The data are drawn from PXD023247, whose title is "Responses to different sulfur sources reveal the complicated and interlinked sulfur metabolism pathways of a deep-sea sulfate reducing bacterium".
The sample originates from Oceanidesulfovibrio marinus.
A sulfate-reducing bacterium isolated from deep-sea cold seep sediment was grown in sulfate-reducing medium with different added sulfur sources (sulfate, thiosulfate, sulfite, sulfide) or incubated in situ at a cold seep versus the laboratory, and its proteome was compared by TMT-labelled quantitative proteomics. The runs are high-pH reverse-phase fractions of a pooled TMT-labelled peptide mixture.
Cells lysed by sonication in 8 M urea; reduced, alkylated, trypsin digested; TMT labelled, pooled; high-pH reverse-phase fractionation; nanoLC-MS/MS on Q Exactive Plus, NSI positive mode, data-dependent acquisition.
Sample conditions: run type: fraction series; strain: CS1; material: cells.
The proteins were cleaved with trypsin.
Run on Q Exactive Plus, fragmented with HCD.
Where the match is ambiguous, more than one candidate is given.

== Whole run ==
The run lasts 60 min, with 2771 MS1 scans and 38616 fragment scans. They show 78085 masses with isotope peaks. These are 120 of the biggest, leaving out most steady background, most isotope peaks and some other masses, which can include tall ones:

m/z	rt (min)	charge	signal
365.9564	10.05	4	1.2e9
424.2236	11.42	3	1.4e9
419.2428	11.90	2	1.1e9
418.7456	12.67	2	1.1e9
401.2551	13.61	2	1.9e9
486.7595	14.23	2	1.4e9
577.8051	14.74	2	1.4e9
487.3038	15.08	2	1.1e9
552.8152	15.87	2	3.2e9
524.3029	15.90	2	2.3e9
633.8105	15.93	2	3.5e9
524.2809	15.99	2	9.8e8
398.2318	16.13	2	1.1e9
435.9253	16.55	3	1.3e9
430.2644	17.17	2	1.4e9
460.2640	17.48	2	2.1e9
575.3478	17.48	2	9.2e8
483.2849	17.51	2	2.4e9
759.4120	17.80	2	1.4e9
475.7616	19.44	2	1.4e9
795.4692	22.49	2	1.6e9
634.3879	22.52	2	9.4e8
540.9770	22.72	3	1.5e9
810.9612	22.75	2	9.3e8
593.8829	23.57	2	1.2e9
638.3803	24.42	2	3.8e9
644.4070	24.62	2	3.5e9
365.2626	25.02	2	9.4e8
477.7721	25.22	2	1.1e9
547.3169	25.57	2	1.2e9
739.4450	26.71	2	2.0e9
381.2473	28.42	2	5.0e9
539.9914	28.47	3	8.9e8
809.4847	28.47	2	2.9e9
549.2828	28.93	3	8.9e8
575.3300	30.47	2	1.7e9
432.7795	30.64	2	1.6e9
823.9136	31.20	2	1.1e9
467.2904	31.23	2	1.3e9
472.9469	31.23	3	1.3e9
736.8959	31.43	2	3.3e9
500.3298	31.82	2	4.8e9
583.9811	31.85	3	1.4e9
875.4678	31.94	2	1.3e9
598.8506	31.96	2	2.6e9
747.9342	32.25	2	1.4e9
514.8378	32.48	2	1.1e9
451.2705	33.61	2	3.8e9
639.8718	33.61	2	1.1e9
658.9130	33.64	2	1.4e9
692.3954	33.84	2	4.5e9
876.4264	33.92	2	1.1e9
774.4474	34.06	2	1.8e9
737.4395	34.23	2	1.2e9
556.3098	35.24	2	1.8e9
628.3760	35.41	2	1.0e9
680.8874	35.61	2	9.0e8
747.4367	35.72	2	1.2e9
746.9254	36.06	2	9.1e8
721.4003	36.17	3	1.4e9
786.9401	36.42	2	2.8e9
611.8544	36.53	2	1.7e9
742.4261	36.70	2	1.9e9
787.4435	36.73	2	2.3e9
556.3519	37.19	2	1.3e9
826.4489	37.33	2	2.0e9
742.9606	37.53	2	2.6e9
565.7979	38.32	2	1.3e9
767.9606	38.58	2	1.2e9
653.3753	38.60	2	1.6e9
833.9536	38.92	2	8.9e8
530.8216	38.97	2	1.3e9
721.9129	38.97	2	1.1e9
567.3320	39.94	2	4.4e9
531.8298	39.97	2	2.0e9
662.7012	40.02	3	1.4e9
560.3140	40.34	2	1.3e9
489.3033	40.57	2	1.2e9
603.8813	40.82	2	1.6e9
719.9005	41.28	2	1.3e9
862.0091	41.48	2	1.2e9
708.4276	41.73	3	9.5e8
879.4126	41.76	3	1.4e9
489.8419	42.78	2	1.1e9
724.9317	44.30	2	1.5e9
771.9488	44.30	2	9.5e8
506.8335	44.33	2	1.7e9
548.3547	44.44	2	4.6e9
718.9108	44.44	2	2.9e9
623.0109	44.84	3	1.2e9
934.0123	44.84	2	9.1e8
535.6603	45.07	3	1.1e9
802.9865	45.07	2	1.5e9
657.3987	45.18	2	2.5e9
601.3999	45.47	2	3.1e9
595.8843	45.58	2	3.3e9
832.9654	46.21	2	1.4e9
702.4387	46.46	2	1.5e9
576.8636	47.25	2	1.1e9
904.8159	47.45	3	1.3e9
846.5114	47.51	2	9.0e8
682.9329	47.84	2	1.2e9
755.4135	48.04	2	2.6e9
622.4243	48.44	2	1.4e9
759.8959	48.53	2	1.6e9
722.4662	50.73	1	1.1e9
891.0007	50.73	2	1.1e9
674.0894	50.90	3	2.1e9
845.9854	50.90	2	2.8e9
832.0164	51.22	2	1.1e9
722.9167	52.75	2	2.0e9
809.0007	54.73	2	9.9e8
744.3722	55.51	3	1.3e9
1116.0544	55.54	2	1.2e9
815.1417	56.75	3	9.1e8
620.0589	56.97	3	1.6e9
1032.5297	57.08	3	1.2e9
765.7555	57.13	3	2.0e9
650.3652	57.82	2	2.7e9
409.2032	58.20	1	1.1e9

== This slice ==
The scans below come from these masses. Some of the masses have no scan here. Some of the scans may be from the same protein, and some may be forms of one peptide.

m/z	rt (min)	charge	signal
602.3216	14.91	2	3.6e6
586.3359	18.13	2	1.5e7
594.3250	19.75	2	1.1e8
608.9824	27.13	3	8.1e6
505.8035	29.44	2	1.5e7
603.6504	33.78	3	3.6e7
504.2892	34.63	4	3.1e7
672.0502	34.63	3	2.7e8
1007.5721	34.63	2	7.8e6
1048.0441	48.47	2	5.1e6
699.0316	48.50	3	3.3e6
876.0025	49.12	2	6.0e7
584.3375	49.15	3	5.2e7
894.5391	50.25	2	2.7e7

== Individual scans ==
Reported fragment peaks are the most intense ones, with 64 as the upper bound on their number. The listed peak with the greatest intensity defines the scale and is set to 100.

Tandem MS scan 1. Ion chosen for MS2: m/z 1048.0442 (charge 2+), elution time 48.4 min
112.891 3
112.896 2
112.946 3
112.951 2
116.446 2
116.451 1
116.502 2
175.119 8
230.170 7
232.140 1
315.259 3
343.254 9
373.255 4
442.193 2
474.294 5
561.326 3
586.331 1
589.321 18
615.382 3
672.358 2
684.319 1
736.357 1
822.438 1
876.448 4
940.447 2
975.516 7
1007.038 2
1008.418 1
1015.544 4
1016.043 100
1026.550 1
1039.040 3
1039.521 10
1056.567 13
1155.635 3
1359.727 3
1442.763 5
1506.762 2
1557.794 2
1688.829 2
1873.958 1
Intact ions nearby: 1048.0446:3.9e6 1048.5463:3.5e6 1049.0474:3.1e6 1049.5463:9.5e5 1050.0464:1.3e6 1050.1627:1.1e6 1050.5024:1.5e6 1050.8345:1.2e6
What each peak is: y1 +R 175.12, y3 +VV 373.26, y5 +IE 615.38, y9 1056.57, y10 +V 1155.64, y12 +GF 1359.73, y13 +M[Oxidation] 1506.76, b1 +[TMT6plex]-L 343.25, b2 +M 474.29, b3 +D 589.32, b4 +M[Oxidation] 736.36, b6 +GF 940.45, b7 +V 1039.52, y13-CH4SO 1442.76, y14-CH4SO 1557.79, y15-CH4SO 1688.83, b4-CH4SO 672.36, b6-CH4SO 876.45, b7-CH4SO 975.52, a1 315.26, a3 561.33, precursor-CH4SO++ 1016.04, precursor-H2O++ 1039.04, internal-PNTE 442.19, internal-PNTEIE 684.32, whole tag 230.17
Peptide call: [TMT6plex]-LMDM[Oxidation]GFVPNTEIEVVR, 0.99
From: Ferrous iron transport protein A (E8L03_19560, A0ABX6NLQ5)

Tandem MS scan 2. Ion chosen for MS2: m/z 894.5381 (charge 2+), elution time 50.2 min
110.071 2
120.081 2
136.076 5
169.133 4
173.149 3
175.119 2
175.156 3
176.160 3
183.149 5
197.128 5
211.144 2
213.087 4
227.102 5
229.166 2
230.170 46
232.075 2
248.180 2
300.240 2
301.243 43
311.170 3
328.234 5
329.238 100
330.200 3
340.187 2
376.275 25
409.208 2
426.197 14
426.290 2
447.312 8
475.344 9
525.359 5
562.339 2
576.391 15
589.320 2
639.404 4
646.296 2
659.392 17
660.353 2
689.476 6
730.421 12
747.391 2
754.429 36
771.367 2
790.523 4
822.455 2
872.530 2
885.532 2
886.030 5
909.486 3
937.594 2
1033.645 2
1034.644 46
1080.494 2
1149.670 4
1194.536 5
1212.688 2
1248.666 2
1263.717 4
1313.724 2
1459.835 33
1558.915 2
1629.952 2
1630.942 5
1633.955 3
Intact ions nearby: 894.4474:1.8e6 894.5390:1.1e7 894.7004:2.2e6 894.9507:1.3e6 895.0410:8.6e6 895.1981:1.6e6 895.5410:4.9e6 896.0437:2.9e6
What each peak is: y1 +K[TMT6plex] 376.28, y2 +V 475.34, y3 +T 576.39, y4 +L 689.48, y5 +T 790.52, y6 +F 937.59, y7 +P 1034.64, y8 +D 1149.67, y9 +N 1263.72, y11 +PV 1459.84, y11++ 730.42, b1 +[TMT6plex]-V 329.24, b2 +P 426.29, b3 +V 525.36, b4 +N 639.40, b5 +D 754.43, b9 1212.69, b10 +T 1313.72, a1 301.24, precursor-H2O++ 885.53, precursor-NH3++ 886.03, internal-PV-CO 169.13, internal-PV 197.13, internal-DP 213.09, internal-PVN 311.17, internal-PVND 426.20, immonium F 120.08, whole tag 230.17
Peptide call: [TMT6plex]-VPVNDPFTLTVK[TMT6plex], 0.99
From: PilZ domain-containing protein (DQK91_01735, A0A6P1ZQ80)

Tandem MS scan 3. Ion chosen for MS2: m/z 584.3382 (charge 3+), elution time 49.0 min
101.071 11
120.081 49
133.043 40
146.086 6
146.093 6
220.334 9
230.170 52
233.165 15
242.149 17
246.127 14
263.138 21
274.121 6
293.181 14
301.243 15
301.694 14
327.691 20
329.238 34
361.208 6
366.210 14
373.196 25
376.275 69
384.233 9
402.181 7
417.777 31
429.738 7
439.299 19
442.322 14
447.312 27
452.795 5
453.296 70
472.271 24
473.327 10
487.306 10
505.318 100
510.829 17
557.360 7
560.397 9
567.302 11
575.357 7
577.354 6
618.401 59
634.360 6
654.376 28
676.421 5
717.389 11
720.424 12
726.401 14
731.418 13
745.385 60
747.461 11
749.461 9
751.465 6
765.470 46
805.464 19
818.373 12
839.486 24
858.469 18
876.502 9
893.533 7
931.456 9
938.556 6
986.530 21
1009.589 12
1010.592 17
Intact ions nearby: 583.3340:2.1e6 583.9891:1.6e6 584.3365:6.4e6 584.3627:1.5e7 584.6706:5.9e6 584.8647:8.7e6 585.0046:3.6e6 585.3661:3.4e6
What each peak is: y1 +K[TMT6plex] 376.28, y2 +E 505.32, y3 +L 618.40, y4 +F 765.47, y5 +Q 893.53, b3 +[TMT6plex]-NAG 472.27, b5 +LC[Carbamidomethyl] 745.39, b6 +L 858.47, b7 +Q 986.53, y2-H2O 487.31, y4-H2O 747.46, y5-NH3 876.50, a5 717.39, internal-AGL 242.15, internal-C[Carbamidomethyl]LQ 402.18, immonium Q 101.07, immonium F 120.08, immonium C(cam) 133.04, whole tag 230.17
Peptide call: [TMT6plex]-NAGLC[Carbamidomethyl]LQFLEK[TMT6plex], 0.99
From: Aminodeoxychorismate/anthranilate synthase component II (DQK91_05020, A0A6P1ZJX3)

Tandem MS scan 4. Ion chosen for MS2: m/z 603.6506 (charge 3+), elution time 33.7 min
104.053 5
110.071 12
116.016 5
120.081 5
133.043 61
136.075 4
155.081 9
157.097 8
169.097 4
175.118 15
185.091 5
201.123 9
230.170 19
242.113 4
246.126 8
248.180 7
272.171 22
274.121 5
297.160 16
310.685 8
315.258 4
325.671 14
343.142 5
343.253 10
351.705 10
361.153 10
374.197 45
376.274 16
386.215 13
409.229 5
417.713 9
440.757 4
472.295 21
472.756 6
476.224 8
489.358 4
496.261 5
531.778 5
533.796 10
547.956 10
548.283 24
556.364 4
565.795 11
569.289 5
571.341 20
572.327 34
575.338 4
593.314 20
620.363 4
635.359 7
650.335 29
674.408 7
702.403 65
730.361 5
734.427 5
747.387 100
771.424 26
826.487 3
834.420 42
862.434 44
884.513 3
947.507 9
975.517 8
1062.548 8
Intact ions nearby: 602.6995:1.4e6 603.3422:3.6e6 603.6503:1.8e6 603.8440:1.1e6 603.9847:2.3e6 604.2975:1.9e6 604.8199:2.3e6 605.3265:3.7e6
What each peak is: y1 +R 175.12, y2 +P 272.17, y3 +H 409.23, y4 +S 496.26, y5 +P 593.31, y5++ 297.16, y6 +G 650.34, y6++ 325.67, y7 +P 747.39, y7++ 374.20, y8 +S 834.42, y8++ 417.71, y9 +I 947.51, b1 +[TMT6plex]-L 343.25, b2 +E 472.30, b4 +MV 702.40, b5 +C[Carbamidomethyl] 862.43, b6 +I 975.52, b7 +S 1062.55, y7-NH3 730.36, a1 315.26, a3 575.34, a4 674.41, internal-PG 155.08, internal-SP-CO 157.10, internal-SP 185.09, internal-IS 201.12, internal-SPG 242.11, internal-C[Carbamidomethyl]I-CO 246.13, internal-C[Carbamidomethyl]I 274.12, internal-C[Carbamidomethyl]IS-H2O 343.14, internal-C[Carbamidomethyl]IS 361.15, internal-PGPSH 476.22, immonium M 104.05, immonium H 110.07, immonium C(cam) 133.04, whole tag 230.17
Peptide call: [TMT6plex]-LEMVC[Carbamidomethyl]ISPGPSHPR, 0.99
From: Aminodeoxychorismate/anthranilate synthase component II (DQK91_05020, A0A6P1ZJX3)

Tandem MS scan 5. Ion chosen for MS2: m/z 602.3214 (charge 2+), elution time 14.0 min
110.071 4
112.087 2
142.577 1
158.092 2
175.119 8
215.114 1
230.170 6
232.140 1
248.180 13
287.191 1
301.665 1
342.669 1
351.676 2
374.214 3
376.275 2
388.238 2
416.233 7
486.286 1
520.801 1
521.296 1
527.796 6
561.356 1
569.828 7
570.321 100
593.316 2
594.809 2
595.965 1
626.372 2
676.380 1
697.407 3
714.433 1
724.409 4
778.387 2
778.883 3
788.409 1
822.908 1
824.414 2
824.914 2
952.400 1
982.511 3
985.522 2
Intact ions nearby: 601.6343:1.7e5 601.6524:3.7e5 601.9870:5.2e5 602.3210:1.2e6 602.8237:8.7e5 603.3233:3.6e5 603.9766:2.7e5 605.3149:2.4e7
What each peak is: y1 +R 175.12, y2 +G 232.14, y7 788.41, b1 +[TMT6plex]-G 287.19, b2 +E 416.23, b4 +PL 626.37, b5 +A 697.41, y1-NH3 158.09, y2-NH3 215.11, y7-CH4SO 724.41, a2 388.24, precursor-CH4SO++ 570.32, precursor-H2O++ 593.32, immonium R-NH3 112.09, whole tag 230.17
Peptide call: [TMT6plex]-GEPLAM[Oxidation]QGR, 0.90
From: PilZ domain-containing protein (DQK91_01735, A0A6P1ZQ80)

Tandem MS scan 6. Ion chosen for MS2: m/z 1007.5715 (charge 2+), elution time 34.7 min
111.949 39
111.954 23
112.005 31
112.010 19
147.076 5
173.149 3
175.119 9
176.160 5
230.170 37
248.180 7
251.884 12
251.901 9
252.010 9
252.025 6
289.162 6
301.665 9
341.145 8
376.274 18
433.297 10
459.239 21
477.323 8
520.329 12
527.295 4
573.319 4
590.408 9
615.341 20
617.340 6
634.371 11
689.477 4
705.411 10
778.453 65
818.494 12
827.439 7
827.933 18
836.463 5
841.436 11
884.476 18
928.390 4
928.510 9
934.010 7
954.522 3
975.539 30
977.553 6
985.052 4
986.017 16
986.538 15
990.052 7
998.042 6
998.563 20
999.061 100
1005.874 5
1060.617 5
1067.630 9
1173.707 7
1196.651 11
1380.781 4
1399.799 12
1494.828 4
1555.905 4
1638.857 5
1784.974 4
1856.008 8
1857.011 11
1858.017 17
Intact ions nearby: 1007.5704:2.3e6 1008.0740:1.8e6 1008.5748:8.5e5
What each peak is: y1 +K[TMT6plex] 376.27, y2 +G 433.30, y3 +S 520.33, y4 +N 634.37, y5 +A 705.41, y6 +L 818.49, y8 +LE 1060.62, y9 +I 1173.71, y11 +PE 1399.80, y12 +R 1555.91, y12++ 778.45, b2 +[TMT6plex]-ND 459.24, b3 +R 615.34, b5 +PE 841.44, b6 +I 954.52, b8 +LE 1196.65, b10 +LA 1380.78, b11 +N 1494.83, b13 +SG 1638.86, y4-NH3 617.34, precursor-H2O++ 998.56, precursor-NH3++ 999.06, whole tag 230.17
Peptide call: [TMT6plex]-NDRPEILELANSGK[TMT6plex], 0.99
From: Aminodeoxychorismate/anthranilate synthase component II (DQK91_05020, A0A6P1ZJX3)

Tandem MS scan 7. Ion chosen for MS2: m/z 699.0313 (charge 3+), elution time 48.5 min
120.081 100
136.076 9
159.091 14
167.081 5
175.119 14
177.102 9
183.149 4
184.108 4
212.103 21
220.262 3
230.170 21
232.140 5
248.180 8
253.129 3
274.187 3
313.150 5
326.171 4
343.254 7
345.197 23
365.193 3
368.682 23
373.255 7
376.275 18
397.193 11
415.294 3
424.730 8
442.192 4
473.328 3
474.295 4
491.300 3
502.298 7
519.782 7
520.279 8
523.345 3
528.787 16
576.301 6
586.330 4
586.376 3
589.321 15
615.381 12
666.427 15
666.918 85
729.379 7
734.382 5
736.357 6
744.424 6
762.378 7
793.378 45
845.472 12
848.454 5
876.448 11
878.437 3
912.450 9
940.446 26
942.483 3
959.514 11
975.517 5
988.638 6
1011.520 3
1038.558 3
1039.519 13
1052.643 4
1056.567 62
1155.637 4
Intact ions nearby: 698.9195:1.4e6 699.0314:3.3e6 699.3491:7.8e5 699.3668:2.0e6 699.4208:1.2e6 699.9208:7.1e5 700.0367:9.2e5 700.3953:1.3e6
Same neutral mass as scan 1, in a different charge state and at about the same time. The peaks in common include scan 1's b4, b6, b7, y1, y3, y5, y9 and y10.
What each peak is: y1 +R 175.12, y2 +V 274.19, y3 +V 373.26, y4 +E 502.30, y5 +I 615.38, y6 +E 744.42, y7 +T 845.47, y8 +N 959.51, y9 +P 1056.57, y9++ 528.79, y10 +V 1155.64, b1 +[TMT6plex]-L 343.25, b2 +M 474.30, b3 +D 589.32, b4 +M[Oxidation] 736.36, b5 +G 793.38, b6 +F 940.45, b7 +V 1039.52, y8-NH3 942.48, y9-H2O 1038.56, y9-H2O++ 519.78, y9-NH3++ 520.28, b5-CH4SO 729.38, b6-CH4SO 876.45, b7-CH4SO 975.52, a6 912.45, a7 1011.52, internal-PN-CO 184.11, internal-PN 212.10, internal-PNT 313.15, internal-PNTE 442.19, immonium F 120.08, whole tag 230.17
Peptide call: [TMT6plex]-LMDM[Oxidation]GFVPNTEIEVVR, 0.99
From: Ferrous iron transport protein A (E8L03_19560, A0ABX6NLQ5)

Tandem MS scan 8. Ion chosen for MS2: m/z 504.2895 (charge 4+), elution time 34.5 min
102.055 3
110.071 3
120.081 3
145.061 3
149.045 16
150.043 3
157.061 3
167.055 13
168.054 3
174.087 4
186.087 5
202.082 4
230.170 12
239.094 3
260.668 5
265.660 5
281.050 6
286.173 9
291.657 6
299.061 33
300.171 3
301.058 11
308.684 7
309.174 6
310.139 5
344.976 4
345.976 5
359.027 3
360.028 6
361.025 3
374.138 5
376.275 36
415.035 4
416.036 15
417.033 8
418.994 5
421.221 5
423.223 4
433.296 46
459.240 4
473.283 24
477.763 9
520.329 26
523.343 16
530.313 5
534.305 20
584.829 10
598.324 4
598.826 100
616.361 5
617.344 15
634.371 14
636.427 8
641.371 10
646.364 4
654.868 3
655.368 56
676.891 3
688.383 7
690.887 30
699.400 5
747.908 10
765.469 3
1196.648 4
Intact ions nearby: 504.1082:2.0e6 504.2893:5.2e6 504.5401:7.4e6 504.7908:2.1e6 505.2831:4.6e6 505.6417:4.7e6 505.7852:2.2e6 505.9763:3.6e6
The same neutral mass as scan 6, in a different charge state and at about the same time. Recurring here: scan 6's b2, b8, y1, y2, y3 and y4.
What each peak is: y1 +K[TMT6plex] 376.28, y2 +G 433.30, y3 +S 520.33, y3++ 260.67, y4 +N 634.37, b2 +[TMT6plex]-ND 459.24, b5++ +RPE 421.22, b6++ +I 477.76, b7++ +L 534.31, b8 +E 1196.65, b8++ 598.83, b9++ +L 655.37, b10++ +A 690.89, b11++ +N 747.91, y4-H2O 616.36, y4-NH3 617.34, y4-H2O++ 308.68, y4-NH3++ 309.17, y5-NH3 688.38, b9-H2O++ 646.36, internal-SG 145.06, internal-NS-CO 174.09, internal-AN 186.09, internal-NS 202.08, immonium E 102.06, whole tag 230.17
Peptide call: [TMT6plex]-NDRPEILELANSGK[TMT6plex], 0.99
From: Aminodeoxychorismate/anthranilate synthase component II (DQK91_05020, A0A6P1ZJX3)

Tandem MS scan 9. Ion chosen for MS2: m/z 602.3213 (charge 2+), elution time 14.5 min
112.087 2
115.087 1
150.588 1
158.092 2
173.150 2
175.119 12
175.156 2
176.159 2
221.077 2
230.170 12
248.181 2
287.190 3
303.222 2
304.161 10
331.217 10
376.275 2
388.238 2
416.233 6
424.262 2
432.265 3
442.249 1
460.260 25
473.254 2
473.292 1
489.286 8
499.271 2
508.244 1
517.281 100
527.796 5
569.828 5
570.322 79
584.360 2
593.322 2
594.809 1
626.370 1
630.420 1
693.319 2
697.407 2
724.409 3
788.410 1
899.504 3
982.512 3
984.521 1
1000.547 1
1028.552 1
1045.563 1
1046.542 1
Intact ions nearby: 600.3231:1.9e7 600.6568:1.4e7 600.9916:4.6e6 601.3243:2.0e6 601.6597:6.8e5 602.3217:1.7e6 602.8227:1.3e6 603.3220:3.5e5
Same precursor as scan 5. Recurring here: scan 5's b1, b2, b4, b5, y1 and y7.
What each peak is: y1 +R 175.12, y7 788.41, b1 +[TMT6plex]-G 287.19, b2 +E 416.23, b4 +PL 626.37, b5 +A 697.41, y1-NH3 158.09, y7-CH4SO 724.41, a2 388.24, precursor-CH4SO++ 570.32, immonium R-NH3 112.09, whole tag 230.17
Peptide call: [TMT6plex]-GEPLAM[Oxidation]QGR, 0.90
From: PilZ domain-containing protein (DQK91_01735, A0A6P1ZQ80)

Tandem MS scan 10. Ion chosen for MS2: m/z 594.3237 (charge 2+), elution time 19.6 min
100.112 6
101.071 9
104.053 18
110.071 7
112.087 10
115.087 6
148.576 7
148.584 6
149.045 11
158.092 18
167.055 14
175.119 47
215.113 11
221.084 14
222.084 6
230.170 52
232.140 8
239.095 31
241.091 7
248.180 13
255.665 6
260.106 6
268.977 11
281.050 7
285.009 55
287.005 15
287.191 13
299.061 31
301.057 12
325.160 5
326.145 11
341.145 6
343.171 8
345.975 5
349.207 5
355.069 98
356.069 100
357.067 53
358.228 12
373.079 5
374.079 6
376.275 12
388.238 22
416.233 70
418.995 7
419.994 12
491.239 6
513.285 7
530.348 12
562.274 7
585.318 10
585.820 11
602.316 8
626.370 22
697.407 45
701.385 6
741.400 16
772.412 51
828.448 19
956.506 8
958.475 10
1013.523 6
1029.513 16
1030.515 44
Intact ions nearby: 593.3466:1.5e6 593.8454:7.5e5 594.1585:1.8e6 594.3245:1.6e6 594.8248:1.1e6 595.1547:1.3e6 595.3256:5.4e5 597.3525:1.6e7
Relative to scan 9, the neutral mass is about 16.00 Da lighter. Recurring here: that scan's b1, b2, b4, b5 and y1. Moved by the same mass: that scan's y7 to 772.41.
What each peak is: y1 +R 175.12, y2 +G 232.14, y4 +MQ 491.24, y5 +A 562.27, y7 +PL 772.41, b1 +[TMT6plex]-G 287.19, b2 +E 416.23, b3 +P 513.29, b4 +L 626.37, b5 +A 697.41, b6 +M 828.45, b7 +Q 956.51, b8 +G 1013.52, y1-NH3 158.09, y2-NH3 215.11, y3-NH3 343.17, a2 388.24, precursor-H2O++ 585.32, immonium Q 101.07, immonium M 104.05, immonium R-NH3 112.09, whole tag 230.17, precursor-H2O++ 13C 585.82
Peptide call: [TMT6plex]-GEPLAMQGR, 0.99
From: PilZ domain-containing protein (DQK91_01735, A0A6P1ZQ80)

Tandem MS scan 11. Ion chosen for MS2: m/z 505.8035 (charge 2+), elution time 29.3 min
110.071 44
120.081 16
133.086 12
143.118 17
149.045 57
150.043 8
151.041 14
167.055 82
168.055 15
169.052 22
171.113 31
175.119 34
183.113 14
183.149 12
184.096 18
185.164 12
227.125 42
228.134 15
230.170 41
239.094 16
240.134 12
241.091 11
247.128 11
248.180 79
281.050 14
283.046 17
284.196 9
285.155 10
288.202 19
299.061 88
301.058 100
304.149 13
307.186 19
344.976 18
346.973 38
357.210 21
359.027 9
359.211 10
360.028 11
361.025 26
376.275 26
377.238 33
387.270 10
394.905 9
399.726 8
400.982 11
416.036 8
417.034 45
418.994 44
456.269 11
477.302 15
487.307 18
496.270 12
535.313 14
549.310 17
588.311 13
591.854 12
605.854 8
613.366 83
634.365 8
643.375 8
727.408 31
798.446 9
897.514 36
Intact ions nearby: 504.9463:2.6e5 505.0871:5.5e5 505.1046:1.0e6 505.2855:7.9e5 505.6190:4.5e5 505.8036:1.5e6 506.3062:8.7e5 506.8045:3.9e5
What each peak is: y1 +R 175.12, y2 +I 288.20, y3 +V 387.27, y5 +PE 613.37, y5++ 307.19, y6 +N 727.41, y8 +GL 897.51, b2 +IG 171.11, b3 +L 284.20, a2 143.12
Peptide call: IGLNPEVIR, 0.99
From: Aminodeoxychorismate/anthranilate synthase component II (DQK91_05020, A0A6P1ZJX3)

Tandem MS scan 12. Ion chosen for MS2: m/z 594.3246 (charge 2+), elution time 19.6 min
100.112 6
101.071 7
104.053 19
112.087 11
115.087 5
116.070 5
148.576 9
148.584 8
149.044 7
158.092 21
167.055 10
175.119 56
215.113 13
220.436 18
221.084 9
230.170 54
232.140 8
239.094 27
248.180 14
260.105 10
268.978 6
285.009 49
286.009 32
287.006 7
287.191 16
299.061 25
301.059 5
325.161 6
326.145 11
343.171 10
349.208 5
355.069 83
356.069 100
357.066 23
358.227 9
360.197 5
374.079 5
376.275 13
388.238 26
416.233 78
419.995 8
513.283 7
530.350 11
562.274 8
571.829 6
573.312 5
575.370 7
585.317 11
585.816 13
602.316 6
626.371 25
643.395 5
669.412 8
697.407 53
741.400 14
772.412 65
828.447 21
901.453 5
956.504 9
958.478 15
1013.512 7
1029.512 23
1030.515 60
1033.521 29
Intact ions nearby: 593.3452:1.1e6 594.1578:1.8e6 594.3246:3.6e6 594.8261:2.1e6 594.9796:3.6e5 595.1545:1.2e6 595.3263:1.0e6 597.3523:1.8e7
Same precursor as scan 10 and at about the same time. Shared peaks include that scan's b4, b5, b6, b7, y1, y2, y5 and y7.
What each peak is: y1 +R 175.12, y2 +G 232.14, y3 +Q 360.20, y5 +AM 562.27, y7 +PL 772.41, y8 +E 901.45, b1 +[TMT6plex]-G 287.19, b2 +E 416.23, b3 +P 513.28, b4 +L 626.37, b5 +A 697.41, b6 +M 828.45, b7 +Q 956.50, y1-NH3 158.09, y2-NH3 215.11, y3-NH3 343.17, a2 388.24, a5 669.41, precursor-H2O++ 585.32, immonium Q 101.07, immonium M 104.05, immonium R-NH3 112.09, whole tag 230.17, precursor-H2O++ 13C 585.82
Peptide call: [TMT6plex]-GEPLAMQGR, 0.99
From: PilZ domain-containing protein (DQK91_01735, A0A6P1ZQ80)

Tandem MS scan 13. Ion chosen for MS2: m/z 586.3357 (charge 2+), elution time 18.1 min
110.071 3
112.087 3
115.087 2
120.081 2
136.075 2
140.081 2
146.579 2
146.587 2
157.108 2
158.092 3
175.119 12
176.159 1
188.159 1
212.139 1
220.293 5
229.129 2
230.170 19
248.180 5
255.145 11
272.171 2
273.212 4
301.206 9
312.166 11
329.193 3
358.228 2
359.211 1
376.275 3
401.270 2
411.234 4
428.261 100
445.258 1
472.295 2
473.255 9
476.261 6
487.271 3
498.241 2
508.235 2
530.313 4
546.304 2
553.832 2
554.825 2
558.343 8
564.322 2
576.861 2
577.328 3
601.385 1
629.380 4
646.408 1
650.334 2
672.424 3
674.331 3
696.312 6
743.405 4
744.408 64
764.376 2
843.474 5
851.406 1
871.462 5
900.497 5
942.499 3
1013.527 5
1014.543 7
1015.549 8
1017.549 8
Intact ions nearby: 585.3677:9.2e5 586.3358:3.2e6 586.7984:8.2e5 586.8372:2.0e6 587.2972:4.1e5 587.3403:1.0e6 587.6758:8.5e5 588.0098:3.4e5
What each peak is: y1 +R 175.12, y2 +P 272.17, y3 +G 329.19, y4 +V 428.26, y7 +TVD 743.41, y9 +GA 871.46, b1 +[TMT6plex]-A 301.21, b2 +G 358.23, b4 +AT 530.31, b5 +V 629.38, b6 +D 744.41, b7 +V 843.47, b8 +G 900.50, y1-H2O 157.11, y1-NH3 158.09, y2-NH3 255.15, y3-NH3 312.17, y4-NH3 411.23, a1 273.21, a3 401.27, a5 601.39, precursor-H2O++ 577.33, immonium R-NH3 112.09, whole tag 230.17
Peptide call: [TMT6plex]-AGATVDVGPR, 0.99
From: Aminodeoxychorismate/anthranilate synthase component II (DQK91_05020, A0A6P1ZJX3)

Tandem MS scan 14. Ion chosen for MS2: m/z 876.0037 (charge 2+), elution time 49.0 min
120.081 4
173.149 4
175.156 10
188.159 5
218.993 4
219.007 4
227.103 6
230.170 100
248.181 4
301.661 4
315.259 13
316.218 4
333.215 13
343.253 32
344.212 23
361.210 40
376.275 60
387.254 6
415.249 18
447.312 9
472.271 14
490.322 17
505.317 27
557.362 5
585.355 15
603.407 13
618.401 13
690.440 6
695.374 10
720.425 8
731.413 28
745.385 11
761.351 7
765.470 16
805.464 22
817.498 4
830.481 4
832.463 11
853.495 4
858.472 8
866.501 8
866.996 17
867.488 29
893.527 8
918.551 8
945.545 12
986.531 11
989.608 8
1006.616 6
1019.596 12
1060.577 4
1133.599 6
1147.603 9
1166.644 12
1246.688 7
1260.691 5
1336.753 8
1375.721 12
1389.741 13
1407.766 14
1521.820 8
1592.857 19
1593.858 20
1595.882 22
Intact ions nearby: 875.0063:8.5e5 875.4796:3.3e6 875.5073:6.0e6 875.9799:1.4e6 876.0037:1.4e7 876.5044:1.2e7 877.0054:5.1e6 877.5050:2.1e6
The same neutral mass as scan 3, at another charge and at about the same time. The peaks in common include that scan's b5, b6, b7, y1, y2, y3, y4 and y5.
What each peak is: y1 +K[TMT6plex] 376.28, y2 +E 505.32, y3 +L 618.40, y4 +F 765.47, y5 +Q 893.53, y6 +L 1006.62, y7 +C[Carbamidomethyl] 1166.64, y9 +GL 1336.75, b1 +[TMT6plex]-N 344.21, b2 +A 415.25, b3 +G 472.27, b4 +L 585.36, b5 +C[Carbamidomethyl] 745.39, b6 +L 858.47, b7 +Q 986.53, b8 +F 1133.60, b9 +L 1246.69, b10 +E 1375.72, a1 316.22, a2 387.25, a4 557.36, precursor-H2O++ 867.00, precursor-NH3++ 867.49, immonium F 120.08, whole tag 230.17
Peptide call: [TMT6plex]-NAGLC[Carbamidomethyl]LQFLEK[TMT6plex], 0.99
From: Aminodeoxychorismate/anthranilate synthase component II (DQK91_05020, A0A6P1ZJX3)

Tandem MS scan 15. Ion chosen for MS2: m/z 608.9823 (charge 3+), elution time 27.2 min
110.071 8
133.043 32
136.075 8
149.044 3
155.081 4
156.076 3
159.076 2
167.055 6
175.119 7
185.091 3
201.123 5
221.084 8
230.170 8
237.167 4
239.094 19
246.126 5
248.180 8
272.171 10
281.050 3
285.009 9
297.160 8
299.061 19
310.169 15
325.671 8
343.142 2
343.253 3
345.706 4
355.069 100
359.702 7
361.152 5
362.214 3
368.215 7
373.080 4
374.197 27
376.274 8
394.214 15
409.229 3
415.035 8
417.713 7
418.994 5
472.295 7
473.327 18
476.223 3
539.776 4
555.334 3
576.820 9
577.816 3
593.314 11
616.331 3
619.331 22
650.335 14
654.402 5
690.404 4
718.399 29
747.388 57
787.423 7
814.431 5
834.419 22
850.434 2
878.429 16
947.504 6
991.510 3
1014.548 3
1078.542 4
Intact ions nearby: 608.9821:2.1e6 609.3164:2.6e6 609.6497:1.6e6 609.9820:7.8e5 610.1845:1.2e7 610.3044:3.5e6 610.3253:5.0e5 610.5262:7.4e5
Against scan 4, the neutral mass is about 16.00 Da heavier. The peaks in common include scan 4's y5++, y6, y6++, y7, y7++, y8, y8++ and y9. Moved by the same mass: that scan's b4 to 718.40, b5 to 878.43, b6 to 991.51, b7 to 1078.54.
What each peak is: y1 +R 175.12, y2 +P 272.17, y3 +H 409.23, y5 +PS 593.31, y5++ 297.16, y6 +G 650.34, y6++ 325.67, y7 +P 747.39, y7++ 374.20, y8 +S 834.42, y8++ 417.71, y9 +I 947.50, b1 +[TMT6plex]-L 343.25, b2 +E 472.30, b3 +M[Oxidation] 619.33, b4 +V 718.40, b5 +C[Carbamidomethyl] 878.43, b6 +I 991.51, b7 +S 1078.54, b3-CH4SO 555.33, b4-CH4SO 654.40, b5-CH4SO 814.43, b7-CH4SO 1014.55, a4 690.40, a5 850.43, internal-PG 155.08, internal-SP 185.09, internal-IS 201.12, internal-C[Carbamidomethyl]IS-H2O 343.14, internal-C[Carbamidomethyl]IS 361.15, internal-PGPSH 476.22, immonium H 110.07, immonium C(cam) 133.04, whole tag 230.17
Peptide call: [TMT6plex]-LEM[Oxidation]VC[Carbamidomethyl]ISPGPSHPR, 0.99
From: Aminodeoxychorismate/anthranilate synthase component II (DQK91_05020, A0A6P1ZJX3)

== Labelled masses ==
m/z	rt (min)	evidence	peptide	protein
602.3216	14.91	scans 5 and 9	[TMT6plex]-GEPLAM[Oxidation]QGR	PilZ domain-containing protein (A0A6P1ZQ80)
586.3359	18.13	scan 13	[TMT6plex]-AGATVDVGPR	Aminodeoxychorismate/anthranilate synthase component II (A0A6P1ZJX3)
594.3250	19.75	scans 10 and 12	[TMT6plex]-GEPLAMQGR	PilZ domain-containing protein (A0A6P1ZQ80)
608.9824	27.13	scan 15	[TMT6plex]-LEM[Oxidation]VC[Carbamidomethyl]ISPGPSHPR	Aminodeoxychorismate/anthranilate synthase component II (A0A6P1ZJX3)
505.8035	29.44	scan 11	IGLNPEVIR	Aminodeoxychorismate/anthranilate synthase component II (A0A6P1ZJX3)
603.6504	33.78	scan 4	[TMT6plex]-LEMVC[Carbamidomethyl]ISPGPSHPR	Aminodeoxychorismate/anthranilate synthase component II (A0A6P1ZJX3)
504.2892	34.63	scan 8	[TMT6plex]-NDRPEILELANSGK[TMT6plex]	Aminodeoxychorismate/anthranilate synthase component II (A0A6P1ZJX3)
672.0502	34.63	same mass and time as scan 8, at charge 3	[TMT6plex]-NDRPEILELANSGK[TMT6plex]	Aminodeoxychorismate/anthranilate synthase component II (A0A6P1ZJX3)
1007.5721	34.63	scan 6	[TMT6plex]-NDRPEILELANSGK[TMT6plex]	Aminodeoxychorismate/anthranilate synthase component II (A0A6P1ZJX3)
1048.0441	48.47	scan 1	[TMT6plex]-LMDM[Oxidation]GFVPNTEIEVVR	Ferrous iron transport protein A (A0ABX6NLQ5)
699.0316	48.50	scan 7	[TMT6plex]-LMDM[Oxidation]GFVPNTEIEVVR	Ferrous iron transport protein A (A0ABX6NLQ5)
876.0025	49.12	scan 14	[TMT6plex]-NAGLC[Carbamidomethyl]LQFLEK[TMT6plex]	Aminodeoxychorismate/anthranilate synthase component II (A0A6P1ZJX3)
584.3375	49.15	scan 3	[TMT6plex]-NAGLC[Carbamidomethyl]LQFLEK[TMT6plex]	Aminodeoxychorismate/anthranilate synthase component II (A0A6P1ZJX3)
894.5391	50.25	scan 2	[TMT6plex]-VPVNDPFTLTVK[TMT6plex]	PilZ domain-containing protein (A0A6P1ZQ80)

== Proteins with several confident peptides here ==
- Scans 2, 5, 9, 10 and 12: 2 peptides of PilZ domain-containing protein (DQK91_01735, A0A6P1ZQ80). These scans cover residues 90-101 and 142-150 of its 193 residues.
- Scans 3, 4, 6, 8, 11, 13, 14 and 15: 5 peptides of Aminodeoxychorismate/anthranilate synthase component II (DQK91_05020, A0A6P1ZJX3). These scans cover residues 22-69 and 90-99 of its 190 residues.